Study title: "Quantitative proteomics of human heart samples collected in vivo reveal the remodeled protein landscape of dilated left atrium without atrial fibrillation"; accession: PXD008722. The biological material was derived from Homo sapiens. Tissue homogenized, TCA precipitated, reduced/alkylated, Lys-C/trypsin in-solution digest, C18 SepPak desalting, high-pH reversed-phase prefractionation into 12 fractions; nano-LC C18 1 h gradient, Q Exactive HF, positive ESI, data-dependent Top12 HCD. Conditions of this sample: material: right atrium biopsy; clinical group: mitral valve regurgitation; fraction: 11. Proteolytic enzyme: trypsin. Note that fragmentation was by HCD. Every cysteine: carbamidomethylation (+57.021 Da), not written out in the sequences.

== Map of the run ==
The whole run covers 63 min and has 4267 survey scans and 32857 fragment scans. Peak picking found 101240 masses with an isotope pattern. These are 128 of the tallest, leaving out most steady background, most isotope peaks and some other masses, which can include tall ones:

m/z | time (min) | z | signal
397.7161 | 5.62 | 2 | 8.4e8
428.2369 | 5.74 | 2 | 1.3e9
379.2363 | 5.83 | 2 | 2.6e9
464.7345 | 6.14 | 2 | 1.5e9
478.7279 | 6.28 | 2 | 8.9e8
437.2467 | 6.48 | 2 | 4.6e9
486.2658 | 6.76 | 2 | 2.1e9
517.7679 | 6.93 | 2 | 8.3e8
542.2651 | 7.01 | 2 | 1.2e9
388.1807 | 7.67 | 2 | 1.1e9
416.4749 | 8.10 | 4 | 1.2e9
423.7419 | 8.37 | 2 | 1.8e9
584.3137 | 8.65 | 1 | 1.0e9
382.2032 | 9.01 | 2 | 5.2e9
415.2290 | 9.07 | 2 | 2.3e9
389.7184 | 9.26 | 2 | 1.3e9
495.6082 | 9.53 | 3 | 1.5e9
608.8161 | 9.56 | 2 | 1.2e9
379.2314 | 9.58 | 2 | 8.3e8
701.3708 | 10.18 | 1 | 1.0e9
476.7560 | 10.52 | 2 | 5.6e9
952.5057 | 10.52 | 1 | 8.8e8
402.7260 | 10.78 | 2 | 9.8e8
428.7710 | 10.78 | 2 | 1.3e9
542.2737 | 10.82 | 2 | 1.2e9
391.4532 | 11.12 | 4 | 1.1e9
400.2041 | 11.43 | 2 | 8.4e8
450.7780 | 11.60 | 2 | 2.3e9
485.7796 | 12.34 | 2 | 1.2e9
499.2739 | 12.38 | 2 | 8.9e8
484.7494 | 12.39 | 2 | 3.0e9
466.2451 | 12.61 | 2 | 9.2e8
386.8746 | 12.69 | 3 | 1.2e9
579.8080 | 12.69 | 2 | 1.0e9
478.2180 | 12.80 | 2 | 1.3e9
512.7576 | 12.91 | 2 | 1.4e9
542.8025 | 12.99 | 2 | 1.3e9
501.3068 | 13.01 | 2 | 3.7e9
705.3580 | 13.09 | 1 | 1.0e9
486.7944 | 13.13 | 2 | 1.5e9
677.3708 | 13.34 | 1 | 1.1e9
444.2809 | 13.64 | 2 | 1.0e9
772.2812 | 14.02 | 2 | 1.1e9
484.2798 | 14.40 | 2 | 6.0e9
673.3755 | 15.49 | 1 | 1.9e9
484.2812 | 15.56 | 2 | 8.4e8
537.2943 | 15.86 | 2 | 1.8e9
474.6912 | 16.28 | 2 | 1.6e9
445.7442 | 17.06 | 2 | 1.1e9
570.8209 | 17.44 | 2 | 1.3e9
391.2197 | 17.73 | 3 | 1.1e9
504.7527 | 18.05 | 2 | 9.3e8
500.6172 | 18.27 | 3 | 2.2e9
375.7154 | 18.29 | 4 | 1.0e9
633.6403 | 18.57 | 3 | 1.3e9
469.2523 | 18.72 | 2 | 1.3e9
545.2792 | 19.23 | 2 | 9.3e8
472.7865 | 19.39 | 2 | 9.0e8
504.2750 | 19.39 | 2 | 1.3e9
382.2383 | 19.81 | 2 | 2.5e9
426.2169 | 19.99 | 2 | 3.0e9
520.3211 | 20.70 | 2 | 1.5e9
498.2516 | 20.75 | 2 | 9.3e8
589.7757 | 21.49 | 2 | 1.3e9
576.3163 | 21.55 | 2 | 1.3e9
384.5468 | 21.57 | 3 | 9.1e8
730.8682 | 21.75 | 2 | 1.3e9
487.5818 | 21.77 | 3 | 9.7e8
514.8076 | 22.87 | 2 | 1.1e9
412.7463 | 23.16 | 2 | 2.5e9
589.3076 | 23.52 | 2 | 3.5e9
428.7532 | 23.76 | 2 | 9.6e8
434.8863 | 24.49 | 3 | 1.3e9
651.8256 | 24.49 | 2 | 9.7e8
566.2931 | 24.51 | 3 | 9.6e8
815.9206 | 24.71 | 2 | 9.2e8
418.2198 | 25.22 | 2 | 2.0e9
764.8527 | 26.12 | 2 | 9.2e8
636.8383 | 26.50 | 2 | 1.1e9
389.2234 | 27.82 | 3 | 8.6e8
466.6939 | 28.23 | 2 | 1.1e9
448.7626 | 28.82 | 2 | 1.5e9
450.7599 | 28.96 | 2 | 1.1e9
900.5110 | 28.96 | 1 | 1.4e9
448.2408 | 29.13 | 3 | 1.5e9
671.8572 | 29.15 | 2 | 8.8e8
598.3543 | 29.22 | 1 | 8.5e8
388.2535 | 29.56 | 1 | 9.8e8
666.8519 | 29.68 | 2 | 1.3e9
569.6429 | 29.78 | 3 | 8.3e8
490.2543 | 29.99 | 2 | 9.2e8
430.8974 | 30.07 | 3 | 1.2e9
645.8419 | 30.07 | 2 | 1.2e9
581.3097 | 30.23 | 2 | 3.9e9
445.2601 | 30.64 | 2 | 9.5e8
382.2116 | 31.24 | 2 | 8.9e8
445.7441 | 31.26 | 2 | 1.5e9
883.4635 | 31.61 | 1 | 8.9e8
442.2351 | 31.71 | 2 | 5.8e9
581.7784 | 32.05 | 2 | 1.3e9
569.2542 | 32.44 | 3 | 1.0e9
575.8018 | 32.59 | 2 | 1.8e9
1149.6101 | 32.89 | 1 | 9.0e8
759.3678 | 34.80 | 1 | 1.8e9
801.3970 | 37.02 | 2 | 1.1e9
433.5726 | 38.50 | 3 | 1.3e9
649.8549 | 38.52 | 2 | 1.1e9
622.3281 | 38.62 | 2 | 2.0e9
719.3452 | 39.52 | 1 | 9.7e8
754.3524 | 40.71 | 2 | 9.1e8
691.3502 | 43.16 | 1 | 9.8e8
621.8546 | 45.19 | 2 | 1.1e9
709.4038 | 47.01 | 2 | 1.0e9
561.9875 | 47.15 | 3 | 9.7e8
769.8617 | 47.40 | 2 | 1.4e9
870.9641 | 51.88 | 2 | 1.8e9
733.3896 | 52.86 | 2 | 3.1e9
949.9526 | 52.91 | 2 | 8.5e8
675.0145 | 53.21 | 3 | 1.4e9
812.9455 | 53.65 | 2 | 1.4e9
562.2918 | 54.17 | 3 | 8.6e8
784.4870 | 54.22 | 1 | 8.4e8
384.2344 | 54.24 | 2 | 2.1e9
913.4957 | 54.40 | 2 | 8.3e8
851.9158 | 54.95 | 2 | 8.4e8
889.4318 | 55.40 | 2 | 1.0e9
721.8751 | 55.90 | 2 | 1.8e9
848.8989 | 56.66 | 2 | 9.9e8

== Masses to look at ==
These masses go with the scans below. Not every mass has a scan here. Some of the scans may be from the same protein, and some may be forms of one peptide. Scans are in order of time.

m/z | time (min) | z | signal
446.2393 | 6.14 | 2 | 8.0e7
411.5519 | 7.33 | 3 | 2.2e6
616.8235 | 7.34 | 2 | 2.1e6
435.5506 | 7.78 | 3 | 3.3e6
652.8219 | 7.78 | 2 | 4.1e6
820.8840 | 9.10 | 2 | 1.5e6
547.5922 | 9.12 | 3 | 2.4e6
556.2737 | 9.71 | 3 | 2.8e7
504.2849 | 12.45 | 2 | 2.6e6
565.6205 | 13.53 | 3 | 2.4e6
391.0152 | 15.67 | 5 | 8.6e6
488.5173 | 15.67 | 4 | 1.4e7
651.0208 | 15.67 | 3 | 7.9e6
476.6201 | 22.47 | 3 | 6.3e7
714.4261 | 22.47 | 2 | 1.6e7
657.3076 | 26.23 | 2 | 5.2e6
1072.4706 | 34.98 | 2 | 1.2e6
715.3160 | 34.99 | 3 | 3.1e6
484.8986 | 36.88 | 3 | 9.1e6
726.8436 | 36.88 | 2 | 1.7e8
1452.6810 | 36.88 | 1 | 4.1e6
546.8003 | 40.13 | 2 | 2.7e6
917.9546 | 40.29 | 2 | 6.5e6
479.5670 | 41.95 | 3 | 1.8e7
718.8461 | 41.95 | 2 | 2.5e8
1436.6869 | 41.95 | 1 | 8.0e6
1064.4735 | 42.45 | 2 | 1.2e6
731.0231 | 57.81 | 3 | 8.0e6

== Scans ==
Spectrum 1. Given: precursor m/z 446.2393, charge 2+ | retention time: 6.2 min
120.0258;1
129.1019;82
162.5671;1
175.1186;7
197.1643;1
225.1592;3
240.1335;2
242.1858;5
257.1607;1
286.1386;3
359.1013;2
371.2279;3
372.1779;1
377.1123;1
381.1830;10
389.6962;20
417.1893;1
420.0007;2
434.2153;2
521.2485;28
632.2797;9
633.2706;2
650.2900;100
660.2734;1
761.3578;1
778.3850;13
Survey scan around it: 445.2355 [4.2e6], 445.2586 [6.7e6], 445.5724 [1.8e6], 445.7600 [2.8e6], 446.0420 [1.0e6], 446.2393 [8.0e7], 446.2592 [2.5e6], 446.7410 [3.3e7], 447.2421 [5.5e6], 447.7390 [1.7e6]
Putative IDs:
1. LKESCVR - secure, 99%
Source protein: Sorting nexin-12 (SNX12, Q9UMY4)
What each peak is: y1 (175.1186); b2-NH3 (225.1592); b2 (242.1858); y2-NH3 (257.1607); int(ESC-H2O) (359.1013); b3 (371.2279); int(ESC) (377.1123); y6-NH3++ (381.1830); y6++ (389.6962); y3-NH3 (417.1893); y3 (434.2153); y4 (521.2485); y5-H2O (632.2797); y5-NH3 (633.2706); y5 (650.2900); y6-NH3 (761.3578); y6 (778.3850)

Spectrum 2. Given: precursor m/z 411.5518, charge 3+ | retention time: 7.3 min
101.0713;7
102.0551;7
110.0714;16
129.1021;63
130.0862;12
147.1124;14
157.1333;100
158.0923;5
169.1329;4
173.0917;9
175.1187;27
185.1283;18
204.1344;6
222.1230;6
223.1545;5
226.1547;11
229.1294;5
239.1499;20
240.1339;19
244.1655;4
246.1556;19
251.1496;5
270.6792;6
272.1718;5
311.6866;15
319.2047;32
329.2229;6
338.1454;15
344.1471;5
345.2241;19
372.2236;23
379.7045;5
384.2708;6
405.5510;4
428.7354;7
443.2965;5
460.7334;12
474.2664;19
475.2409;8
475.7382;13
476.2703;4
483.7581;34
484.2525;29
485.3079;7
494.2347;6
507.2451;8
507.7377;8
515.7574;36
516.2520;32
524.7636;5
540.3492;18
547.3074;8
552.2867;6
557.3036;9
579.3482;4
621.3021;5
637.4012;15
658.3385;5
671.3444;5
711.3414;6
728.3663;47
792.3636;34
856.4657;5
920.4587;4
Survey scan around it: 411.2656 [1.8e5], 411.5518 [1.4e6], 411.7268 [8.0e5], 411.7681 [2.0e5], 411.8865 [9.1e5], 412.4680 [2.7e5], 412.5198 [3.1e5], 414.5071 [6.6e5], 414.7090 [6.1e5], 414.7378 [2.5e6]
Putative IDs:
1. AIQKGNM[Oxidation]EVAR - secure, 99%
Source protein: Charged multivesicular body protein 1b (CHMP1B, Q7LBR1)
What each peak is: Imm-Q (101.0713); Imm-E (102.0551); a2 (157.1333); y1-NH3 (158.0923); y1 (175.1187); b2 (185.1283); y2-NH3 (229.1294); y2 (246.1556); y3 (345.2241); parent-H2O+++ (405.5510); y8-CH4SO++ (428.7354); y8++ (460.7334); y4 (474.2664); y9-H2O++ (515.7574); y9-NH3++ (516.2520); y9++ (524.7636); y5-CH4SO (557.3036); y5 (621.3021); y6-CH4SO (671.3444); y7-CH4SO (728.3663); y7 (792.3636); y8-CH4SO (856.4657); y8 (920.4587)

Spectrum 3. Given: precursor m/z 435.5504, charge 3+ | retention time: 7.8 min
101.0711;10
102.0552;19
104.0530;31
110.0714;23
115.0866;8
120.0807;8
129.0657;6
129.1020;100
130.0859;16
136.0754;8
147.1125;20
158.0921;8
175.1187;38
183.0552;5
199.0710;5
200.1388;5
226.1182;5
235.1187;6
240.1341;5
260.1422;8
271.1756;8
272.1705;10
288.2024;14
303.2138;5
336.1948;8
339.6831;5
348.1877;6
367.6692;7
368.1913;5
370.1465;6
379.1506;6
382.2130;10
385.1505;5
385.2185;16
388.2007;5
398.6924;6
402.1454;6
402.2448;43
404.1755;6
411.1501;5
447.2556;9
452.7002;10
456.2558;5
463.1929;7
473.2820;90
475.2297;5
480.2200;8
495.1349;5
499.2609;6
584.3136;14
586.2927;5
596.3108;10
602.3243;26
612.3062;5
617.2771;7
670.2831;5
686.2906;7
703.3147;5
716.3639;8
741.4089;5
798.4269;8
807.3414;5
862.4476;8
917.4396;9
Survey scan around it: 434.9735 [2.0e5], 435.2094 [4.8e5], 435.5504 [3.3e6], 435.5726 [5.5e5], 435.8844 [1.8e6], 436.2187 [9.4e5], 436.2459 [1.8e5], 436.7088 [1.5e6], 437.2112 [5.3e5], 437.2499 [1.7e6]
Putative IDs:
1. MKQSNNEANLR - probable, 95%
Source protein: Programmed cell death 6-interacting protein (PDCD6IP, Q8WUM4)
What each peak is: Imm-Q (101.0711); Imm-E (102.0552); Imm-M (104.0530); y1-NH3 (158.0921); y1 (175.1187); b2 (260.1422); y2-NH3 (271.1756); y2 (288.2024); y3-NH3 (385.2185); b3 (388.2007); y3 (402.2448); y4-NH3 (456.2558); y4 (473.2820); b4 (475.2297); y5-H2O (584.3136); y5 (602.3243); b6-NH3 (686.2906); b6 (703.3147); y6 (716.3639); y8 (917.4396)

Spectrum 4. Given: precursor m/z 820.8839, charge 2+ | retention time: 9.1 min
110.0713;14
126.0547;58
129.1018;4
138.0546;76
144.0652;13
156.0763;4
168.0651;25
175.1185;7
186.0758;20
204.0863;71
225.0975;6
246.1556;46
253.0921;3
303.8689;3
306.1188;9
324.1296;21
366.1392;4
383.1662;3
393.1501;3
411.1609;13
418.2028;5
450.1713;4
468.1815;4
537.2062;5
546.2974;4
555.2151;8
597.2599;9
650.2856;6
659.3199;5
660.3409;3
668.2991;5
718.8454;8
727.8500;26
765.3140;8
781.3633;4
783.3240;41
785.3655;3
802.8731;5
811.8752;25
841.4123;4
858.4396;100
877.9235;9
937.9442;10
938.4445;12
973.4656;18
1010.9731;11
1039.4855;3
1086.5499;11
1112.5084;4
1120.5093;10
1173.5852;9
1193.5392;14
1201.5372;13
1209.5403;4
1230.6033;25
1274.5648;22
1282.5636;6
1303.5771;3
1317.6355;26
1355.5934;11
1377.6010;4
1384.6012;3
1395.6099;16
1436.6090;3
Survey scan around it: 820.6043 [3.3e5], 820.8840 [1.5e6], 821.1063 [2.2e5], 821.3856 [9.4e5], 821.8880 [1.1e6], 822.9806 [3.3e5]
Putative IDs:
1. ADHSGSLDPTNKGDAR - secure, 99%
Source protein: G protein-regulated inducer of neurite outgrowth 3 (GPRIN3, Q6ZVF9)
What each peak is: Imm-H (110.0713); y1 (175.1185); int(HS) (225.0975); y2 (246.1556); int(DH) (253.0921); b3-H2O (306.1188); b3 (324.1296); a4 (383.1662); b4-H2O (393.1501); b4 (411.1609); y4 (418.2028); b5-H2O (450.1713); b5 (468.1815); b6-H2O (537.2062); y5 (546.2974); b6 (555.2151); b7-H2O (650.2856); y13++ (659.3199); y6 (660.3409); b7 (668.2991); y14-H2O++ (718.8454); y14++ (727.8500); b8-H2O (765.3140); b8 (783.3240); y15++ (785.3655); parent-H2O++ (811.8752); y8-NH3 (841.4123); y8 (858.4396); y9 (973.4656); y10 (1086.5499); y11 (1173.5852); y12 (1230.6033); y13 (1317.6355); b14-H2O (1377.6010); b14 (1395.6099)

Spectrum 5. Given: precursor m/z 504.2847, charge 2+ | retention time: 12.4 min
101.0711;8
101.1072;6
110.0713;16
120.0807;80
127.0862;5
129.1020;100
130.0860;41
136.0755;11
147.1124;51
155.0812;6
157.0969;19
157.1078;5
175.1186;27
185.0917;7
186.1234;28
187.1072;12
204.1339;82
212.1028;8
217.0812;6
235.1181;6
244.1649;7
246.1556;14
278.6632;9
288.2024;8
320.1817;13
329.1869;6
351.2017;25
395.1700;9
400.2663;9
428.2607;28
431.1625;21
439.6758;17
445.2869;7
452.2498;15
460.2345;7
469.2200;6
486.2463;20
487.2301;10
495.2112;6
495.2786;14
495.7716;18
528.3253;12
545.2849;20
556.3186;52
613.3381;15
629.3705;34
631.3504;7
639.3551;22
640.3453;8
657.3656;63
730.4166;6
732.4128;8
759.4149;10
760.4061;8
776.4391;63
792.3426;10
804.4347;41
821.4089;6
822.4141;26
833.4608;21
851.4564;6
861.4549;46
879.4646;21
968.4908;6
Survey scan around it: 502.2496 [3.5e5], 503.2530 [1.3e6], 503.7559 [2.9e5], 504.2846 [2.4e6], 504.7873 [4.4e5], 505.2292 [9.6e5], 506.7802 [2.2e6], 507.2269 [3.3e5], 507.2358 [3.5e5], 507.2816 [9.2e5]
Putative IDs:
1. RTGIQTFGK - secure, 99%
Source protein: Bifunctional methylenetetrahydrofolate dehydrogenase/cyclohydrolase 2, mitochondrial (MTHFD2L, Q9H903)
What each peak is: Imm-Q (101.0711); Imm-K (101.1072); Imm-F (120.0807); y1-H2O (129.1020); y1-NH3 (130.0860); y1 (147.1124); y2-H2O (186.1234); y2-NH3 (187.1072); y2 (204.1339); b5++ (278.6632); b6-H2O++ (320.1817); b6++ (329.1869); y3 (351.2017); a4 (400.2663); b4 (428.2607); y4 (452.2498); parent-H2O++ (495.2786); parent-NH3++ (495.7716); a5 (528.3253); b5 (556.3186); a6 (629.3705); b6-H2O (639.3551); b6-NH3 (640.3453); b6 (657.3656); a7 (776.4391); b7 (804.4347); a8 (833.4608); y8 (851.4564); b8 (861.4549)

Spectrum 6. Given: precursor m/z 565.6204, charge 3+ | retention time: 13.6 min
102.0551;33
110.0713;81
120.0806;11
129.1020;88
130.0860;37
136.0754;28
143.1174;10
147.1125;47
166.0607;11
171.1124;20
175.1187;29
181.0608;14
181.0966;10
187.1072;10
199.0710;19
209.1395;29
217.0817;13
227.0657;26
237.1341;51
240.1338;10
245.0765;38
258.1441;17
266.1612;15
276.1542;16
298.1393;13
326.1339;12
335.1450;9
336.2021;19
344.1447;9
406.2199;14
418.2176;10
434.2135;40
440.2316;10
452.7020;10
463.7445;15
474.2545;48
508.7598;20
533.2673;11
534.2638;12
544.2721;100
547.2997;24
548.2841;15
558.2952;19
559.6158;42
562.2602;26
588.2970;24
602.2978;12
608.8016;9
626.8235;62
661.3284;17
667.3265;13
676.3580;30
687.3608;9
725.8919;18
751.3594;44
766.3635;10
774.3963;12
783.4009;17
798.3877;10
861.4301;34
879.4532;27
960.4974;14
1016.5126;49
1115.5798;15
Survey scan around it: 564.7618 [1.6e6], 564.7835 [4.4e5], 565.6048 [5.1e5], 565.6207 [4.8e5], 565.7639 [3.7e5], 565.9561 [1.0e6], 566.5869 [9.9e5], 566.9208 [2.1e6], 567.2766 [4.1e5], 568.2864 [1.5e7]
Putative IDs:
1. EDVVHVHKYNPTEK - secure, 99%
Source protein: Peptidyl-glycine alpha-amidating monooxygenase (PAM, P19021)
What each peak is: a1 (102.0551); Imm-H (110.0713); y1-H2O (129.1020); y1-NH3 (130.0860); Imm-Y (136.0754); y1 (147.1125); int(VH-CO) (209.1395); a2 (217.0817); b2-H2O (227.0657); int(VH) (237.1341); b2 (245.0765); y2-H2O (258.1441); int(HK) (266.1612); y2 (276.1542); b3-H2O (326.1339); int(VVH) (336.2021); b3 (344.1447); y7++ (440.2316); b8-H2O++ (463.7445); y4 (474.2545); y8++ (508.7598); y9++ (558.2952); parent-H2O+++ (559.6158); b5-H2O (562.2602); y5 (588.2970); b10-H2O++ (602.2978); y10++ (626.8235); b6-H2O (661.3284); y11++ (676.3580); y12++ (725.8919); y6 (751.3594); b13-NH3++ (766.3635); y13-H2O++ (774.3963); y13++ (783.4009); b7-H2O (798.3877); y7 (879.4532); y8 (1016.5126); y9 (1115.5798)

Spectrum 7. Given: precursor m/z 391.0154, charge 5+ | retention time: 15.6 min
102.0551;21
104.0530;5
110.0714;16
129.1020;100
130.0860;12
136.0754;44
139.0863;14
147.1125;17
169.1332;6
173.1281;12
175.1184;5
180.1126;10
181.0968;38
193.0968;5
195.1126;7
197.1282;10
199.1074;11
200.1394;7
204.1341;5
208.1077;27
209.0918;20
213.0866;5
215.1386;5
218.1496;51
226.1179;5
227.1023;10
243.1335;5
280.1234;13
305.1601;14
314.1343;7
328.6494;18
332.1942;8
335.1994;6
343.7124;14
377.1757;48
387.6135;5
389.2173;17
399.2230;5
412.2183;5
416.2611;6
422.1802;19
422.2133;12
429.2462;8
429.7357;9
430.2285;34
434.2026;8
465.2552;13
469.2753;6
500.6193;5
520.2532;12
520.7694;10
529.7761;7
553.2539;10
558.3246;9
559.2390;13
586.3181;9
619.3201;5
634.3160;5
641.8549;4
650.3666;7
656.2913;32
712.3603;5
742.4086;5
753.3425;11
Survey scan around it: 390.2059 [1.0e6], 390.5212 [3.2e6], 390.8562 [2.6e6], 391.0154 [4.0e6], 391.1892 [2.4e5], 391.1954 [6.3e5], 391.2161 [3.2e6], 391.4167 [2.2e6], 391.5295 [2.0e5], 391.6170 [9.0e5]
Putative IDs:
1. QPPESLKLEAGDKKPDAK - secure, 99%
Source protein: NADH dehydrogenase [ubiquinone] iron-sulfur protein 3, mitochondrial (NDUFS3, O75489)
What each peak is: Imm-E (102.0551); y1-H2O (129.1020); y1-NH3 (130.0860); y1 (147.1125); y2-H2O (200.1394); b2-H2O (208.1077); b2-NH3 (209.0918); y2 (218.1496); b2 (226.1179); b3-H2O (305.1601); int(PES) (314.1343); y6-NH3++ (335.1994); y6++ (343.7124); parent-NH3^5 (387.6135); y4-H2O (412.2183); int(GDKK) (429.2462); y8++ (429.7357); y4 (430.2285); b4-H2O (434.2026); y9++ (465.2552); int(DKKP) (469.2753); y14+++ (500.6193); y10-H2O++ (520.7694); y10++ (529.7761); y5 (558.3246); y11++ (586.3181); b6-H2O (634.3160); y12-NH3++ (641.8549); y12++ (650.3666)

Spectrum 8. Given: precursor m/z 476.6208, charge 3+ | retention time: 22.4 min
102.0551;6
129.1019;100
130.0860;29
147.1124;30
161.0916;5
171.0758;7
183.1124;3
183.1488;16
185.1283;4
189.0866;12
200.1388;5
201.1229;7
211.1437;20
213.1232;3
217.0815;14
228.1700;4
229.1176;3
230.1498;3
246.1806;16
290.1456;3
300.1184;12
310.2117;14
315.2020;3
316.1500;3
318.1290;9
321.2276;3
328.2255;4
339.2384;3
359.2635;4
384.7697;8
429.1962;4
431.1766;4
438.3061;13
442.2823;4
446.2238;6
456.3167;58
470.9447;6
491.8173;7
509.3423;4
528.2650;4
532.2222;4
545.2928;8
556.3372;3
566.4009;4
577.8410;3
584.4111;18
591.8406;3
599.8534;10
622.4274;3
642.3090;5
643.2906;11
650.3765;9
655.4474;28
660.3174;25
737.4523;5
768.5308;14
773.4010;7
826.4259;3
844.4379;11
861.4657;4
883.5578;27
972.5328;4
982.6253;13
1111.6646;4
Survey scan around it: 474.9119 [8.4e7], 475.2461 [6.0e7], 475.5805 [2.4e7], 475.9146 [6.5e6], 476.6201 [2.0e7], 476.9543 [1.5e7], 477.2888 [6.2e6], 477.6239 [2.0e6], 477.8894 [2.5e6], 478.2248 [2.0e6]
Putative IDs:
1. KTSEVDLAKPLVK - secure, 99%
Source protein: Programmed cell death 6-interacting protein (PDCD6IP, Q8WUM4)
What each peak is: Imm-E (102.0551); y1-H2O (129.1019); y1-NH3 (130.0860); y1 (147.1124); int(TS-CO) (161.0916); int(TS-H2O) (171.0758); int(PL-CO) (183.1488); int(LA) (185.1283); int(TS) (189.0866); int(AK) (200.1388); int(EV-CO) (201.1229); int(PL) (211.1437); b2-NH3 (213.1232); int(SE) (217.0815); y2-H2O (228.1700); int(EV) (229.1176); b2 (230.1498); y2 (246.1806); int(TSE-H2O) (300.1184); int(PLV) (310.2117); int(SEV) (316.1500); int(TSE) (318.1290); y6++ (328.2255); int(KPL) (339.2384); y3 (359.2635); y7++ (384.7697); b4-NH3 (429.1962); int(SEVD) (431.1766); y4-H2O (438.3061); y8++ (442.2823); b4 (446.2238); y4 (456.3167); parent-NH3+++ (470.9447); y9++ (491.8173); b5-NH3 (528.2650); b5 (545.2928); y10++ (556.3372); y5 (584.4111); b11++ (591.8406); y11++ (599.8534); b6-H2O (642.3090); b6-NH3 (643.2906); y12++ (650.3765); y6 (655.4474); b6 (660.3174); y7 (768.5308); b7 (773.4010); b8-H2O (826.4259); b8 (844.4379); y8 (883.5578); b9 (972.5328); y9 (982.6253); y10 (1111.6646)

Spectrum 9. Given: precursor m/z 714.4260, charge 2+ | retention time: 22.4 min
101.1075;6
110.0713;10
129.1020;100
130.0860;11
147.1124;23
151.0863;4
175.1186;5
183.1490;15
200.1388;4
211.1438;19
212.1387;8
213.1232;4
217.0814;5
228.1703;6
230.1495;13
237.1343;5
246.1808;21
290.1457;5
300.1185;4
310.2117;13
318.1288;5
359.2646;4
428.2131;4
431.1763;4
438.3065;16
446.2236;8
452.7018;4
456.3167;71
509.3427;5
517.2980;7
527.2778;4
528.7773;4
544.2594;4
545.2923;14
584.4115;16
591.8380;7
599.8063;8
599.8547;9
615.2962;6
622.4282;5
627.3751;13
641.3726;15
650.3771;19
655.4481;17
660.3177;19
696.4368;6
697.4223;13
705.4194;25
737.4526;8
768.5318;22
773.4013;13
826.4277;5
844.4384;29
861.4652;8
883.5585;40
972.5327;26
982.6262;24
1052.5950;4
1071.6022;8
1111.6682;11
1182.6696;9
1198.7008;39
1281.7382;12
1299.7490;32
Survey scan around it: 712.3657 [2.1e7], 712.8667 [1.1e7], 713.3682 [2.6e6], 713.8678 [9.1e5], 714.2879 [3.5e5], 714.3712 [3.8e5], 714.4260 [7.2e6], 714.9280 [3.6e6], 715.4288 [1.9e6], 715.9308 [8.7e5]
The same neutral mass as scan 8, at another charge and at about the same time. Shared peaks include scan 8's y5, y6, y7, y8, y9, y10, y11++ and y12++.
Putative IDs:
1. KTSEVDLAKPLVK - secure, 99%
Source protein: Programmed cell death 6-interacting protein (PDCD6IP, Q8WUM4)
What each peak is: a1 (101.1075); y1-H2O (129.1020); y1-NH3 (130.0860); y1 (147.1124); int(PL-CO) (183.1490); int(AK) (200.1388); int(PL) (211.1438); b2-H2O (212.1387); b2-NH3 (213.1232); int(SE) (217.0814); y2-H2O (228.1703); b2 (230.1495); y2 (246.1808); int(TSE-H2O) (300.1185); int(PLV) (310.2117); int(TSE) (318.1288); y3 (359.2646); b4-H2O (428.2131); int(SEVD) (431.1763); y4-H2O (438.3065); b4 (446.2236); y4 (456.3167); a5 (517.2980); b5-H2O (527.2778); b5 (545.2923); y5 (584.4115); b11++ (591.8380); y11++ (599.8547); b12++ (641.3726); y12++ (650.3771); y6 (655.4481); b6 (660.3177); parent-H2O++ (705.4194); y7 (768.5318); b7 (773.4013); b8-H2O (826.4277); b8 (844.4384); y8 (883.5585); b9 (972.5327); y9 (982.6262); y10 (1111.6682); b11 (1182.6696); y11 (1198.7008); b12 (1281.7382); y12 (1299.7490)

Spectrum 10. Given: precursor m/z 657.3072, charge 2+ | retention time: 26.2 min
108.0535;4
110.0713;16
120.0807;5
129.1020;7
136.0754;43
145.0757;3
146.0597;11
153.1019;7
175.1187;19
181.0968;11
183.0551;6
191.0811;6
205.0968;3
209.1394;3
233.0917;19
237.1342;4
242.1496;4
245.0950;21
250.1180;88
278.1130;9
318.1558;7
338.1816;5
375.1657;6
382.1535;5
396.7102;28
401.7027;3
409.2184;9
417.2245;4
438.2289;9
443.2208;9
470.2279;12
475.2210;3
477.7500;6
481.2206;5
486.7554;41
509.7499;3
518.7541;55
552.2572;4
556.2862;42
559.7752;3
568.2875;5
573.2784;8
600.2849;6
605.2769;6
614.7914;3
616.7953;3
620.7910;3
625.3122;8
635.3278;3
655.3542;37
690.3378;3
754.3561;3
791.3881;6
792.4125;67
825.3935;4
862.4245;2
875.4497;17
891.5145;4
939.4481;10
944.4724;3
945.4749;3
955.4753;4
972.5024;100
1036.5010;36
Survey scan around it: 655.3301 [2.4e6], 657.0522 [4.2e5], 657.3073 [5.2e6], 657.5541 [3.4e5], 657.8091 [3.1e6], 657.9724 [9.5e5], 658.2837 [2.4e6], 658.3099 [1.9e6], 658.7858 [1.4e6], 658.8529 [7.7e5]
Putative IDs:
1. NYPM[Oxidation]HVFAYR - secure, 99%
Source protein: Peptidyl-glycine alpha-amidating monooxygenase (PAM, P19021)
What each peak is: Imm-H (110.0713); Imm-F (120.0807); Imm-Y (136.0754); y1 (175.1187); int(HV-CO) (209.1394); int(HV) (237.1342); int(PM[Oxidation]) (245.0950); a2 (250.1180); b2 (278.1130); y2 (338.1816); b3 (375.1657); int(PM[Oxidation]H) (382.1535); y6++ (396.7102); y3 (409.2184); y7-CH4SO++ (438.2289); y7++ (470.2279); int(PM[Oxidation]HV) (481.2206); y8-CH4SO++ (486.7554); y8++ (518.7541); y4 (556.2862); y9-CH4SO++ (568.2875); y9++ (600.2849); parent-CH4SO++ (625.3122); y5 (655.3542); y6 (792.4125); y7-CH4SO (875.4497); y7 (939.4481); y8-CH4SO (972.5024); y8 (1036.5010)

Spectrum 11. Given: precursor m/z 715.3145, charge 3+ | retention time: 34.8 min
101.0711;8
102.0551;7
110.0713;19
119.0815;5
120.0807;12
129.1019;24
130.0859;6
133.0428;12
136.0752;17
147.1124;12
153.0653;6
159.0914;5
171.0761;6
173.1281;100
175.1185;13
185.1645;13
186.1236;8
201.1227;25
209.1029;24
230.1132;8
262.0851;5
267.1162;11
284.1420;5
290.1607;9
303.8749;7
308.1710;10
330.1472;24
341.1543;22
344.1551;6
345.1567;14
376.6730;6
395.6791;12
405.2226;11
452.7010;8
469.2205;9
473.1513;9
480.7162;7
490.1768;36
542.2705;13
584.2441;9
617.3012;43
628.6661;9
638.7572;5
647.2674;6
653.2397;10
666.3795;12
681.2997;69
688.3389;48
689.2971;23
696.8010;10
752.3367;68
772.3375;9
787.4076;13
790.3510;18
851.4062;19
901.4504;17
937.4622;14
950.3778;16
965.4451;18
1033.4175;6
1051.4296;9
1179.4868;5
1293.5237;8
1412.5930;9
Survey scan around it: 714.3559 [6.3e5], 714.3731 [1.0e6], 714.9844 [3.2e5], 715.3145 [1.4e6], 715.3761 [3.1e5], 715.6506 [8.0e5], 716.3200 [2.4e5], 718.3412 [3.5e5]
Putative IDs:
1. HAVSFM[Oxidation]TCTQNVAPDM[Oxidation]FR - secure, 99%
Source protein: Peptidyl-glycine alpha-amidating monooxygenase (PAM, P19021)
What each peak is: Imm-Q (101.0711); Imm-H (110.0713); Imm-F (120.0807); Imm-C(cam) (133.0428); y1 (175.1185); b2 (209.1029); int(TQ) (230.1132); int(TC) (262.0851); b3-H2O (290.1607); b3 (308.1710); y5++ (341.1543); int(TQN) (344.1551); b6++ (345.1567); y6++ (376.6730); b7++ (395.6791); y3-CH4SO (405.2226); y3 (469.2205); b5 (542.2705); y4 (584.2441); y5-CH4SO (617.3012); b11-NH3++ (638.7572); b11++ (647.2674); y5 (681.2997); y6-CH4SO (688.3389); b6 (689.2971); b12++ (696.8010); y6 (752.3367); b7-H2O (772.3375); y7-CH4SO (787.4076); b7 (790.3510); y7 (851.4062); y8-CH4SO (901.4504); b8 (950.3778); y8 (965.4451); b9-H2O (1033.4175); b9 (1051.4296); b10 (1179.4868); b11 (1293.5237)

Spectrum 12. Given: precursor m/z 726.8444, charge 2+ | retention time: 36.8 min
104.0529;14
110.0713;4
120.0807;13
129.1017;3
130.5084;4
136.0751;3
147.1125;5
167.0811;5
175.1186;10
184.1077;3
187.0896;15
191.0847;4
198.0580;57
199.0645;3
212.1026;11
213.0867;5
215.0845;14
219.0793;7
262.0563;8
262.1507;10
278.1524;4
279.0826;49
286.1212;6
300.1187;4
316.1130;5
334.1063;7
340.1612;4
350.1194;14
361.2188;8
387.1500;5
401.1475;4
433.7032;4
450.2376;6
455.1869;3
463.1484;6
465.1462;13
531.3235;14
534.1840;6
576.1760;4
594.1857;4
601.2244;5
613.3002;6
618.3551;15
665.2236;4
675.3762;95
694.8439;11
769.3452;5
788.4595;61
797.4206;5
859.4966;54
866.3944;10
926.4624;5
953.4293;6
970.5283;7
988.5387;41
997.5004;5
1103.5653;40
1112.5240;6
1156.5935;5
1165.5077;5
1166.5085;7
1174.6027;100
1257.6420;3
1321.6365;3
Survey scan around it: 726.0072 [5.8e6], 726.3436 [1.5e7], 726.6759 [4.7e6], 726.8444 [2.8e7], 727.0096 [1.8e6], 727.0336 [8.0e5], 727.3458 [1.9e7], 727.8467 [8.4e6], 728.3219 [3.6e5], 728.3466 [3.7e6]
Putative IDs:
1. MM[Oxidation]ADEALGSGLVSR - probable, 95%
Source protein: Delta(3,5)-Delta(2,4)-dienoyl-CoA isomerase, mitochondrial (ECH1, Q13011)
What each peak is: Imm-M (104.0529); y1 (175.1186); int(M[Oxidation]A-CO) (191.0847); b2-CH4SO (215.0845); int(M[Oxidation]A) (219.0793); y2 (262.1507); b2 (279.0826); b3-CH4SO (286.1212); int(ADE) (316.1130); int(M[Oxidation]AD) (334.1063); b3 (350.1194); y3 (361.2188); int(ADEA) (387.1500); b4-CH4SO (401.1475); int(M[Oxidation]ADE) (463.1484); b4 (465.1462); y5 (531.3235); b5-H2O (576.1760); b5 (594.1857); b6-CH4SO (601.2244); y6 (618.3551); b6 (665.2236); y7 (675.3762); parent-CH4SO++ (694.8439); y8 (788.4595); y9 (859.4966); y10-H2O (970.5283); y10 (988.5387); y11 (1103.5653); y12-H2O (1156.5935); y12 (1174.6027); y13-CH4SO (1257.6420); y13 (1321.6365)

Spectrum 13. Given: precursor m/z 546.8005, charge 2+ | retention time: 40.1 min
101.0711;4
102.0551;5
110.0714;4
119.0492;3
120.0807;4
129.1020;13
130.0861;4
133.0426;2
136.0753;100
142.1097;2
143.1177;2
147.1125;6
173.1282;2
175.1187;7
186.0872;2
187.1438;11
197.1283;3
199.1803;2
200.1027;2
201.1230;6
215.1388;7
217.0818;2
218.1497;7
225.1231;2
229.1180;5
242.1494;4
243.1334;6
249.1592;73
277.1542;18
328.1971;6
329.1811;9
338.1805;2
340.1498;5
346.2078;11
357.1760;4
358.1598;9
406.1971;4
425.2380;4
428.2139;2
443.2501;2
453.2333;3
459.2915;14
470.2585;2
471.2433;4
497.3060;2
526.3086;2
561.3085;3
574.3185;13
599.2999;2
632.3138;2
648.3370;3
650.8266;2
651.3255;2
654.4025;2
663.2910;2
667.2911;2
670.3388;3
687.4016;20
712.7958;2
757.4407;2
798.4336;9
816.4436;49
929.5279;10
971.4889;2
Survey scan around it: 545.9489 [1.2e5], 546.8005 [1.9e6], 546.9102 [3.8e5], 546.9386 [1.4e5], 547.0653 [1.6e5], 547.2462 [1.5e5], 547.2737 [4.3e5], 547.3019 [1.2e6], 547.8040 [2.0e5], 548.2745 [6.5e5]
Putative IDs:
1. YLELDIQAK - secure, 99%
Source protein: Coiled-coil domain-containing protein 141 (CCDC141, Q6ZP82)
What each peak is: Imm-Q (101.0711); Imm-E (102.0551); y1-H2O (129.1020); y1-NH3 (130.0861); Imm-Y (136.0753); y1 (147.1125); int(QA) (200.1027); y2-NH3 (201.1230); int(LE-CO) (215.1388); y2 (218.1497); int(LE-H2O) (225.1231); int(LD) (229.1180); int(IQ) (242.1494); int(LE) (243.1334); a2 (249.1592); b2 (277.1542); y3-H2O (328.1971); y3-NH3 (329.1811); int(ELD-H2O) (340.1498); y3 (346.2078); int(DIQ) (357.1760); int(ELD) (358.1598); b3 (406.1971); int(DIQA) (428.2139); y4 (459.2915); int(LDIQ) (470.2585); int(LELD) (471.2433); y5 (574.3185); y6 (687.4016); y7-H2O (798.4336); y7 (816.4436); y8 (929.5279)

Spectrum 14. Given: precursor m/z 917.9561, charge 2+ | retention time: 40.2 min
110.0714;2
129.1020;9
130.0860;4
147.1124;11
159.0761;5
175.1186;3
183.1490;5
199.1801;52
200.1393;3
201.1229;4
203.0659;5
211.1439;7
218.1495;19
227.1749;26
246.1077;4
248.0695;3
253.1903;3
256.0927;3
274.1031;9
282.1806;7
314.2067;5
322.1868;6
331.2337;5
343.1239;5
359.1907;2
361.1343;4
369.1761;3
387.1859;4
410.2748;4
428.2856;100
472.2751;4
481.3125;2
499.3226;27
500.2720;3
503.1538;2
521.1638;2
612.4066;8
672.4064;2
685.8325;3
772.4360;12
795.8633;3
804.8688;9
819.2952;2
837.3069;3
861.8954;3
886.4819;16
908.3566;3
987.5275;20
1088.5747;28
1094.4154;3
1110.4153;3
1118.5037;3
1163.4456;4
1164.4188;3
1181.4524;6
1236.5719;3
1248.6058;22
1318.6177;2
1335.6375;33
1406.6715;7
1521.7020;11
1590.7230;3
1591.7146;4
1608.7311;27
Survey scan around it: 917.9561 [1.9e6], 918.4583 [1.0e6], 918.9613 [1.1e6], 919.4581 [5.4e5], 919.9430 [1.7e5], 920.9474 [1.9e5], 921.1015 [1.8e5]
Putative IDs: unassigned

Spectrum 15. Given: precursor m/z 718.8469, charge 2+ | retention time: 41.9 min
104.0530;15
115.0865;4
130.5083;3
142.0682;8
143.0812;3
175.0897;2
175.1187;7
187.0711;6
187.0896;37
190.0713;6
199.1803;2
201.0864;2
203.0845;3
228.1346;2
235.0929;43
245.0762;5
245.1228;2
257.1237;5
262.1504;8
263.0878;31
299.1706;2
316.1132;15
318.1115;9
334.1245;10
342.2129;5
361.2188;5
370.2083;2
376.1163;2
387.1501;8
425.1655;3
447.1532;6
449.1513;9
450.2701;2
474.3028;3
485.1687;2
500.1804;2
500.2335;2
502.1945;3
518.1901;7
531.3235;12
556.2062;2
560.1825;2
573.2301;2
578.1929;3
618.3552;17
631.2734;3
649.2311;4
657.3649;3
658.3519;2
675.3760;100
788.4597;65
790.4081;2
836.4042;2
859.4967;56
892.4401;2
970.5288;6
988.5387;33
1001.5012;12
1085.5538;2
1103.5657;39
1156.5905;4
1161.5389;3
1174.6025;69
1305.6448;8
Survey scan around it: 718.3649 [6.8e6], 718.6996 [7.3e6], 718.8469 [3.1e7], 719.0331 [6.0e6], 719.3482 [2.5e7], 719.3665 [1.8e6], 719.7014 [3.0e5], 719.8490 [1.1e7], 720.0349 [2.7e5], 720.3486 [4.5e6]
Relative to scan 12, the neutral mass is about 15.99 Da lighter. Recurring here: that scan's y5, y6, y7, y8, y9, y10, y11 and y12. Moved by the same mass: scan 12's b2 to 263.0878, b3 to 334.1245, b4 to 449.1513, b5 to 578.1929, b6 to 649.2311.
Putative IDs:
1. MMADEALGSGLVSR - secure, 99%
Source protein: Delta(3,5)-Delta(2,4)-dienoyl-CoA isomerase, mitochondrial (ECH1, Q13011)
What each peak is: Imm-M (104.0530); int(MA-CO) (175.0897); y1 (175.1187); int(AD) (187.0711); int(EA) (201.0864); int(MA) (203.0845); a2 (235.0929); b2-H2O (245.0762); y2-NH3 (245.1228); y2 (262.1504); b2 (263.0878); b3-H2O (316.1132); int(MAD) (318.1115); b3 (334.1245); y3 (361.2188); int(ADEA) (387.1501); int(MADE) (447.1532); b4 (449.1513); y4 (474.3028); y5 (531.3235); b5-H2O (560.1825); b5 (578.1929); y6 (618.3552); b6 (649.2311); y7-H2O (657.3649); y7-NH3 (658.3519); y7 (675.3760); y8 (788.4597); y9 (859.4967); y10-H2O (970.5288); y10 (988.5387); y11-H2O (1085.5538); y11 (1103.5657); y12-H2O (1156.5905); y12 (1174.6025); y13 (1305.6448)

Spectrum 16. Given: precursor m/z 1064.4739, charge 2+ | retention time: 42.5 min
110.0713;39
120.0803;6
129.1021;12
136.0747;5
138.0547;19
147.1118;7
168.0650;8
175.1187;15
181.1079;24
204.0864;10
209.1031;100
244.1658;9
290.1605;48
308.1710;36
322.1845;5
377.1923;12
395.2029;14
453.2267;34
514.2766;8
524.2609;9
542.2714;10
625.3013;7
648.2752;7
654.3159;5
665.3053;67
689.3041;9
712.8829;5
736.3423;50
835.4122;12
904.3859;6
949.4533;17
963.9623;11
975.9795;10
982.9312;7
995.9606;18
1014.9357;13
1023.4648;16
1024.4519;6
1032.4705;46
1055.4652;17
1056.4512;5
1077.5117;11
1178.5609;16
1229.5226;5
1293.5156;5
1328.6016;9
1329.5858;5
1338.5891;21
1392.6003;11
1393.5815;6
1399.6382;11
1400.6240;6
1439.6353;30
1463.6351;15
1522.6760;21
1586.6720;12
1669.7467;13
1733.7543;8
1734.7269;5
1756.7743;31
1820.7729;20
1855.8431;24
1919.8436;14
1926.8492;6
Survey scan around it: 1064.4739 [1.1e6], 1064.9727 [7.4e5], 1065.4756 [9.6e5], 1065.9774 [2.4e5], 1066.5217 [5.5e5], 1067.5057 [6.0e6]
Compared with scan 11, the neutral mass is about 15.99 Da lighter. Shared peaks include that scan's b2, b3, b5, b6 and y1. Shifted by that mass: that scan's y3 to 453.2267, y5 to 665.3053, y6 to 736.3423, y7 to 835.4122, y8 to 949.4533.
Putative IDs:
1. HAVSFM[Oxidation]TCTQNVAPDMFR - secure, 99%
Source protein: Peptidyl-glycine alpha-amidating monooxygenase (PAM, P19021)
What each peak is: Imm-H (110.0713); Imm-F (120.0803); y1 (175.1187); a2 (181.1079); b2 (209.1031); b3-H2O (290.1605); b3 (308.1710); y2 (322.1845); b4-H2O (377.1923); b4 (395.2029); y3 (453.2267); a5 (514.2766); b5-H2O (524.2609); b5 (542.2714); y5-NH3 (648.2752); y5 (665.3053); b6 (689.3041); y6 (736.3423); y7 (835.4122); y8 (949.4533); parent-CH4SO++ (1032.4705); parent-H2O++ (1055.4652); y9 (1077.5117); y10 (1178.5609); b12-CH4SO (1328.6016); y11 (1338.5891); b12 (1392.6003); b13-CH4SO (1399.6382); y12 (1439.6353); b13 (1463.6351); y13-CH4SO (1522.6760); y13 (1586.6720); y14-CH4SO (1669.7467); y14 (1733.7543); y15-CH4SO (1756.7743); y15 (1820.7729); y16-CH4SO (1855.8431); y16 (1919.8436)

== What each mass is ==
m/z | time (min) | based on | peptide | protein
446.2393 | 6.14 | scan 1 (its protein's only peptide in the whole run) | LKESCVR | SNX12 (rests on one peptide)
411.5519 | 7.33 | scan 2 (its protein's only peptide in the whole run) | AIQKGNM[Oxidation]EVAR | CHMP1B (rests on one peptide)
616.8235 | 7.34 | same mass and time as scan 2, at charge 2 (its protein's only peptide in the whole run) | AIQKGNM[Oxidation]EVAR | CHMP1B (rests on one peptide)
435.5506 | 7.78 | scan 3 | MKQSNNEANLR | PDCD6IP
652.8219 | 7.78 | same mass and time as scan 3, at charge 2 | MKQSNNEANLR | PDCD6IP
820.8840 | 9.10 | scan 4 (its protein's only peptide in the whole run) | ADHSGSLDPTNKGDAR | GPRIN3 (rests on one peptide)
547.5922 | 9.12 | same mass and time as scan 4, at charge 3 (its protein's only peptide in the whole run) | ADHSGSLDPTNKGDAR | GPRIN3 (rests on one peptide)
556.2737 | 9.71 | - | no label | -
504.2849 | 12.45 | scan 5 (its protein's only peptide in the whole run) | RTGIQTFGK | MTHFD2L (rests on one peptide)
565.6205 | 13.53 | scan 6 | EDVVHVHKYNPTEK | PAM
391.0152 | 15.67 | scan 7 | QPPESLKLEAGDKKPDAK | NDUFS3
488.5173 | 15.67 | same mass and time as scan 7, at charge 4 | QPPESLKLEAGDKKPDAK | NDUFS3
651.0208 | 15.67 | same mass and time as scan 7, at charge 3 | QPPESLKLEAGDKKPDAK | NDUFS3
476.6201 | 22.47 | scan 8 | KTSEVDLAKPLVK | PDCD6IP
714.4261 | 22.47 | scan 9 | KTSEVDLAKPLVK | PDCD6IP
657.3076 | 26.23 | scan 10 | NYPM[Oxidation]HVFAYR | PAM
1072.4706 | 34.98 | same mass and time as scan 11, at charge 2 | HAVSFM[Oxidation]TCTQNVAPDM[Oxidation]FR | PAM
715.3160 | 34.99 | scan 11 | HAVSFM[Oxidation]TCTQNVAPDM[Oxidation]FR | PAM
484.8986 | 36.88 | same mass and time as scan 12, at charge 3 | MM[Oxidation]ADEALGSGLVSR | ECH1
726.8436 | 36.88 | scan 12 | MM[Oxidation]ADEALGSGLVSR | ECH1
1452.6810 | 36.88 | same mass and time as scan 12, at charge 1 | MM[Oxidation]ADEALGSGLVSR | ECH1
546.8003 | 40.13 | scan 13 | YLELDIQAK | CCDC141
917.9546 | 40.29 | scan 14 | no label | -
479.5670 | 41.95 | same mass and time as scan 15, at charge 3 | MMADEALGSGLVSR | ECH1
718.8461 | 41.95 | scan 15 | MMADEALGSGLVSR | ECH1
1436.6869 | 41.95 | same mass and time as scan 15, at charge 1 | MMADEALGSGLVSR | ECH1
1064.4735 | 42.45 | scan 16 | HAVSFM[Oxidation]TCTQNVAPDMFR | PAM
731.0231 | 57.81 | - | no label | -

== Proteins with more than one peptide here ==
- Scans 3, 8 and 9: 2 peptides of Programmed cell death 6-interacting protein (PDCD6IP, Q8WUM4). These scans cover residues 11-23 and 639-649 of its 868 residues.
- Scans 6, 10, 11 and 16: 3 peptides of Peptidyl-glycine alpha-amidating monooxygenase (PAM, P19021). These scans cover residues 226-235, 322-339 and 402-415 of its 973 residues.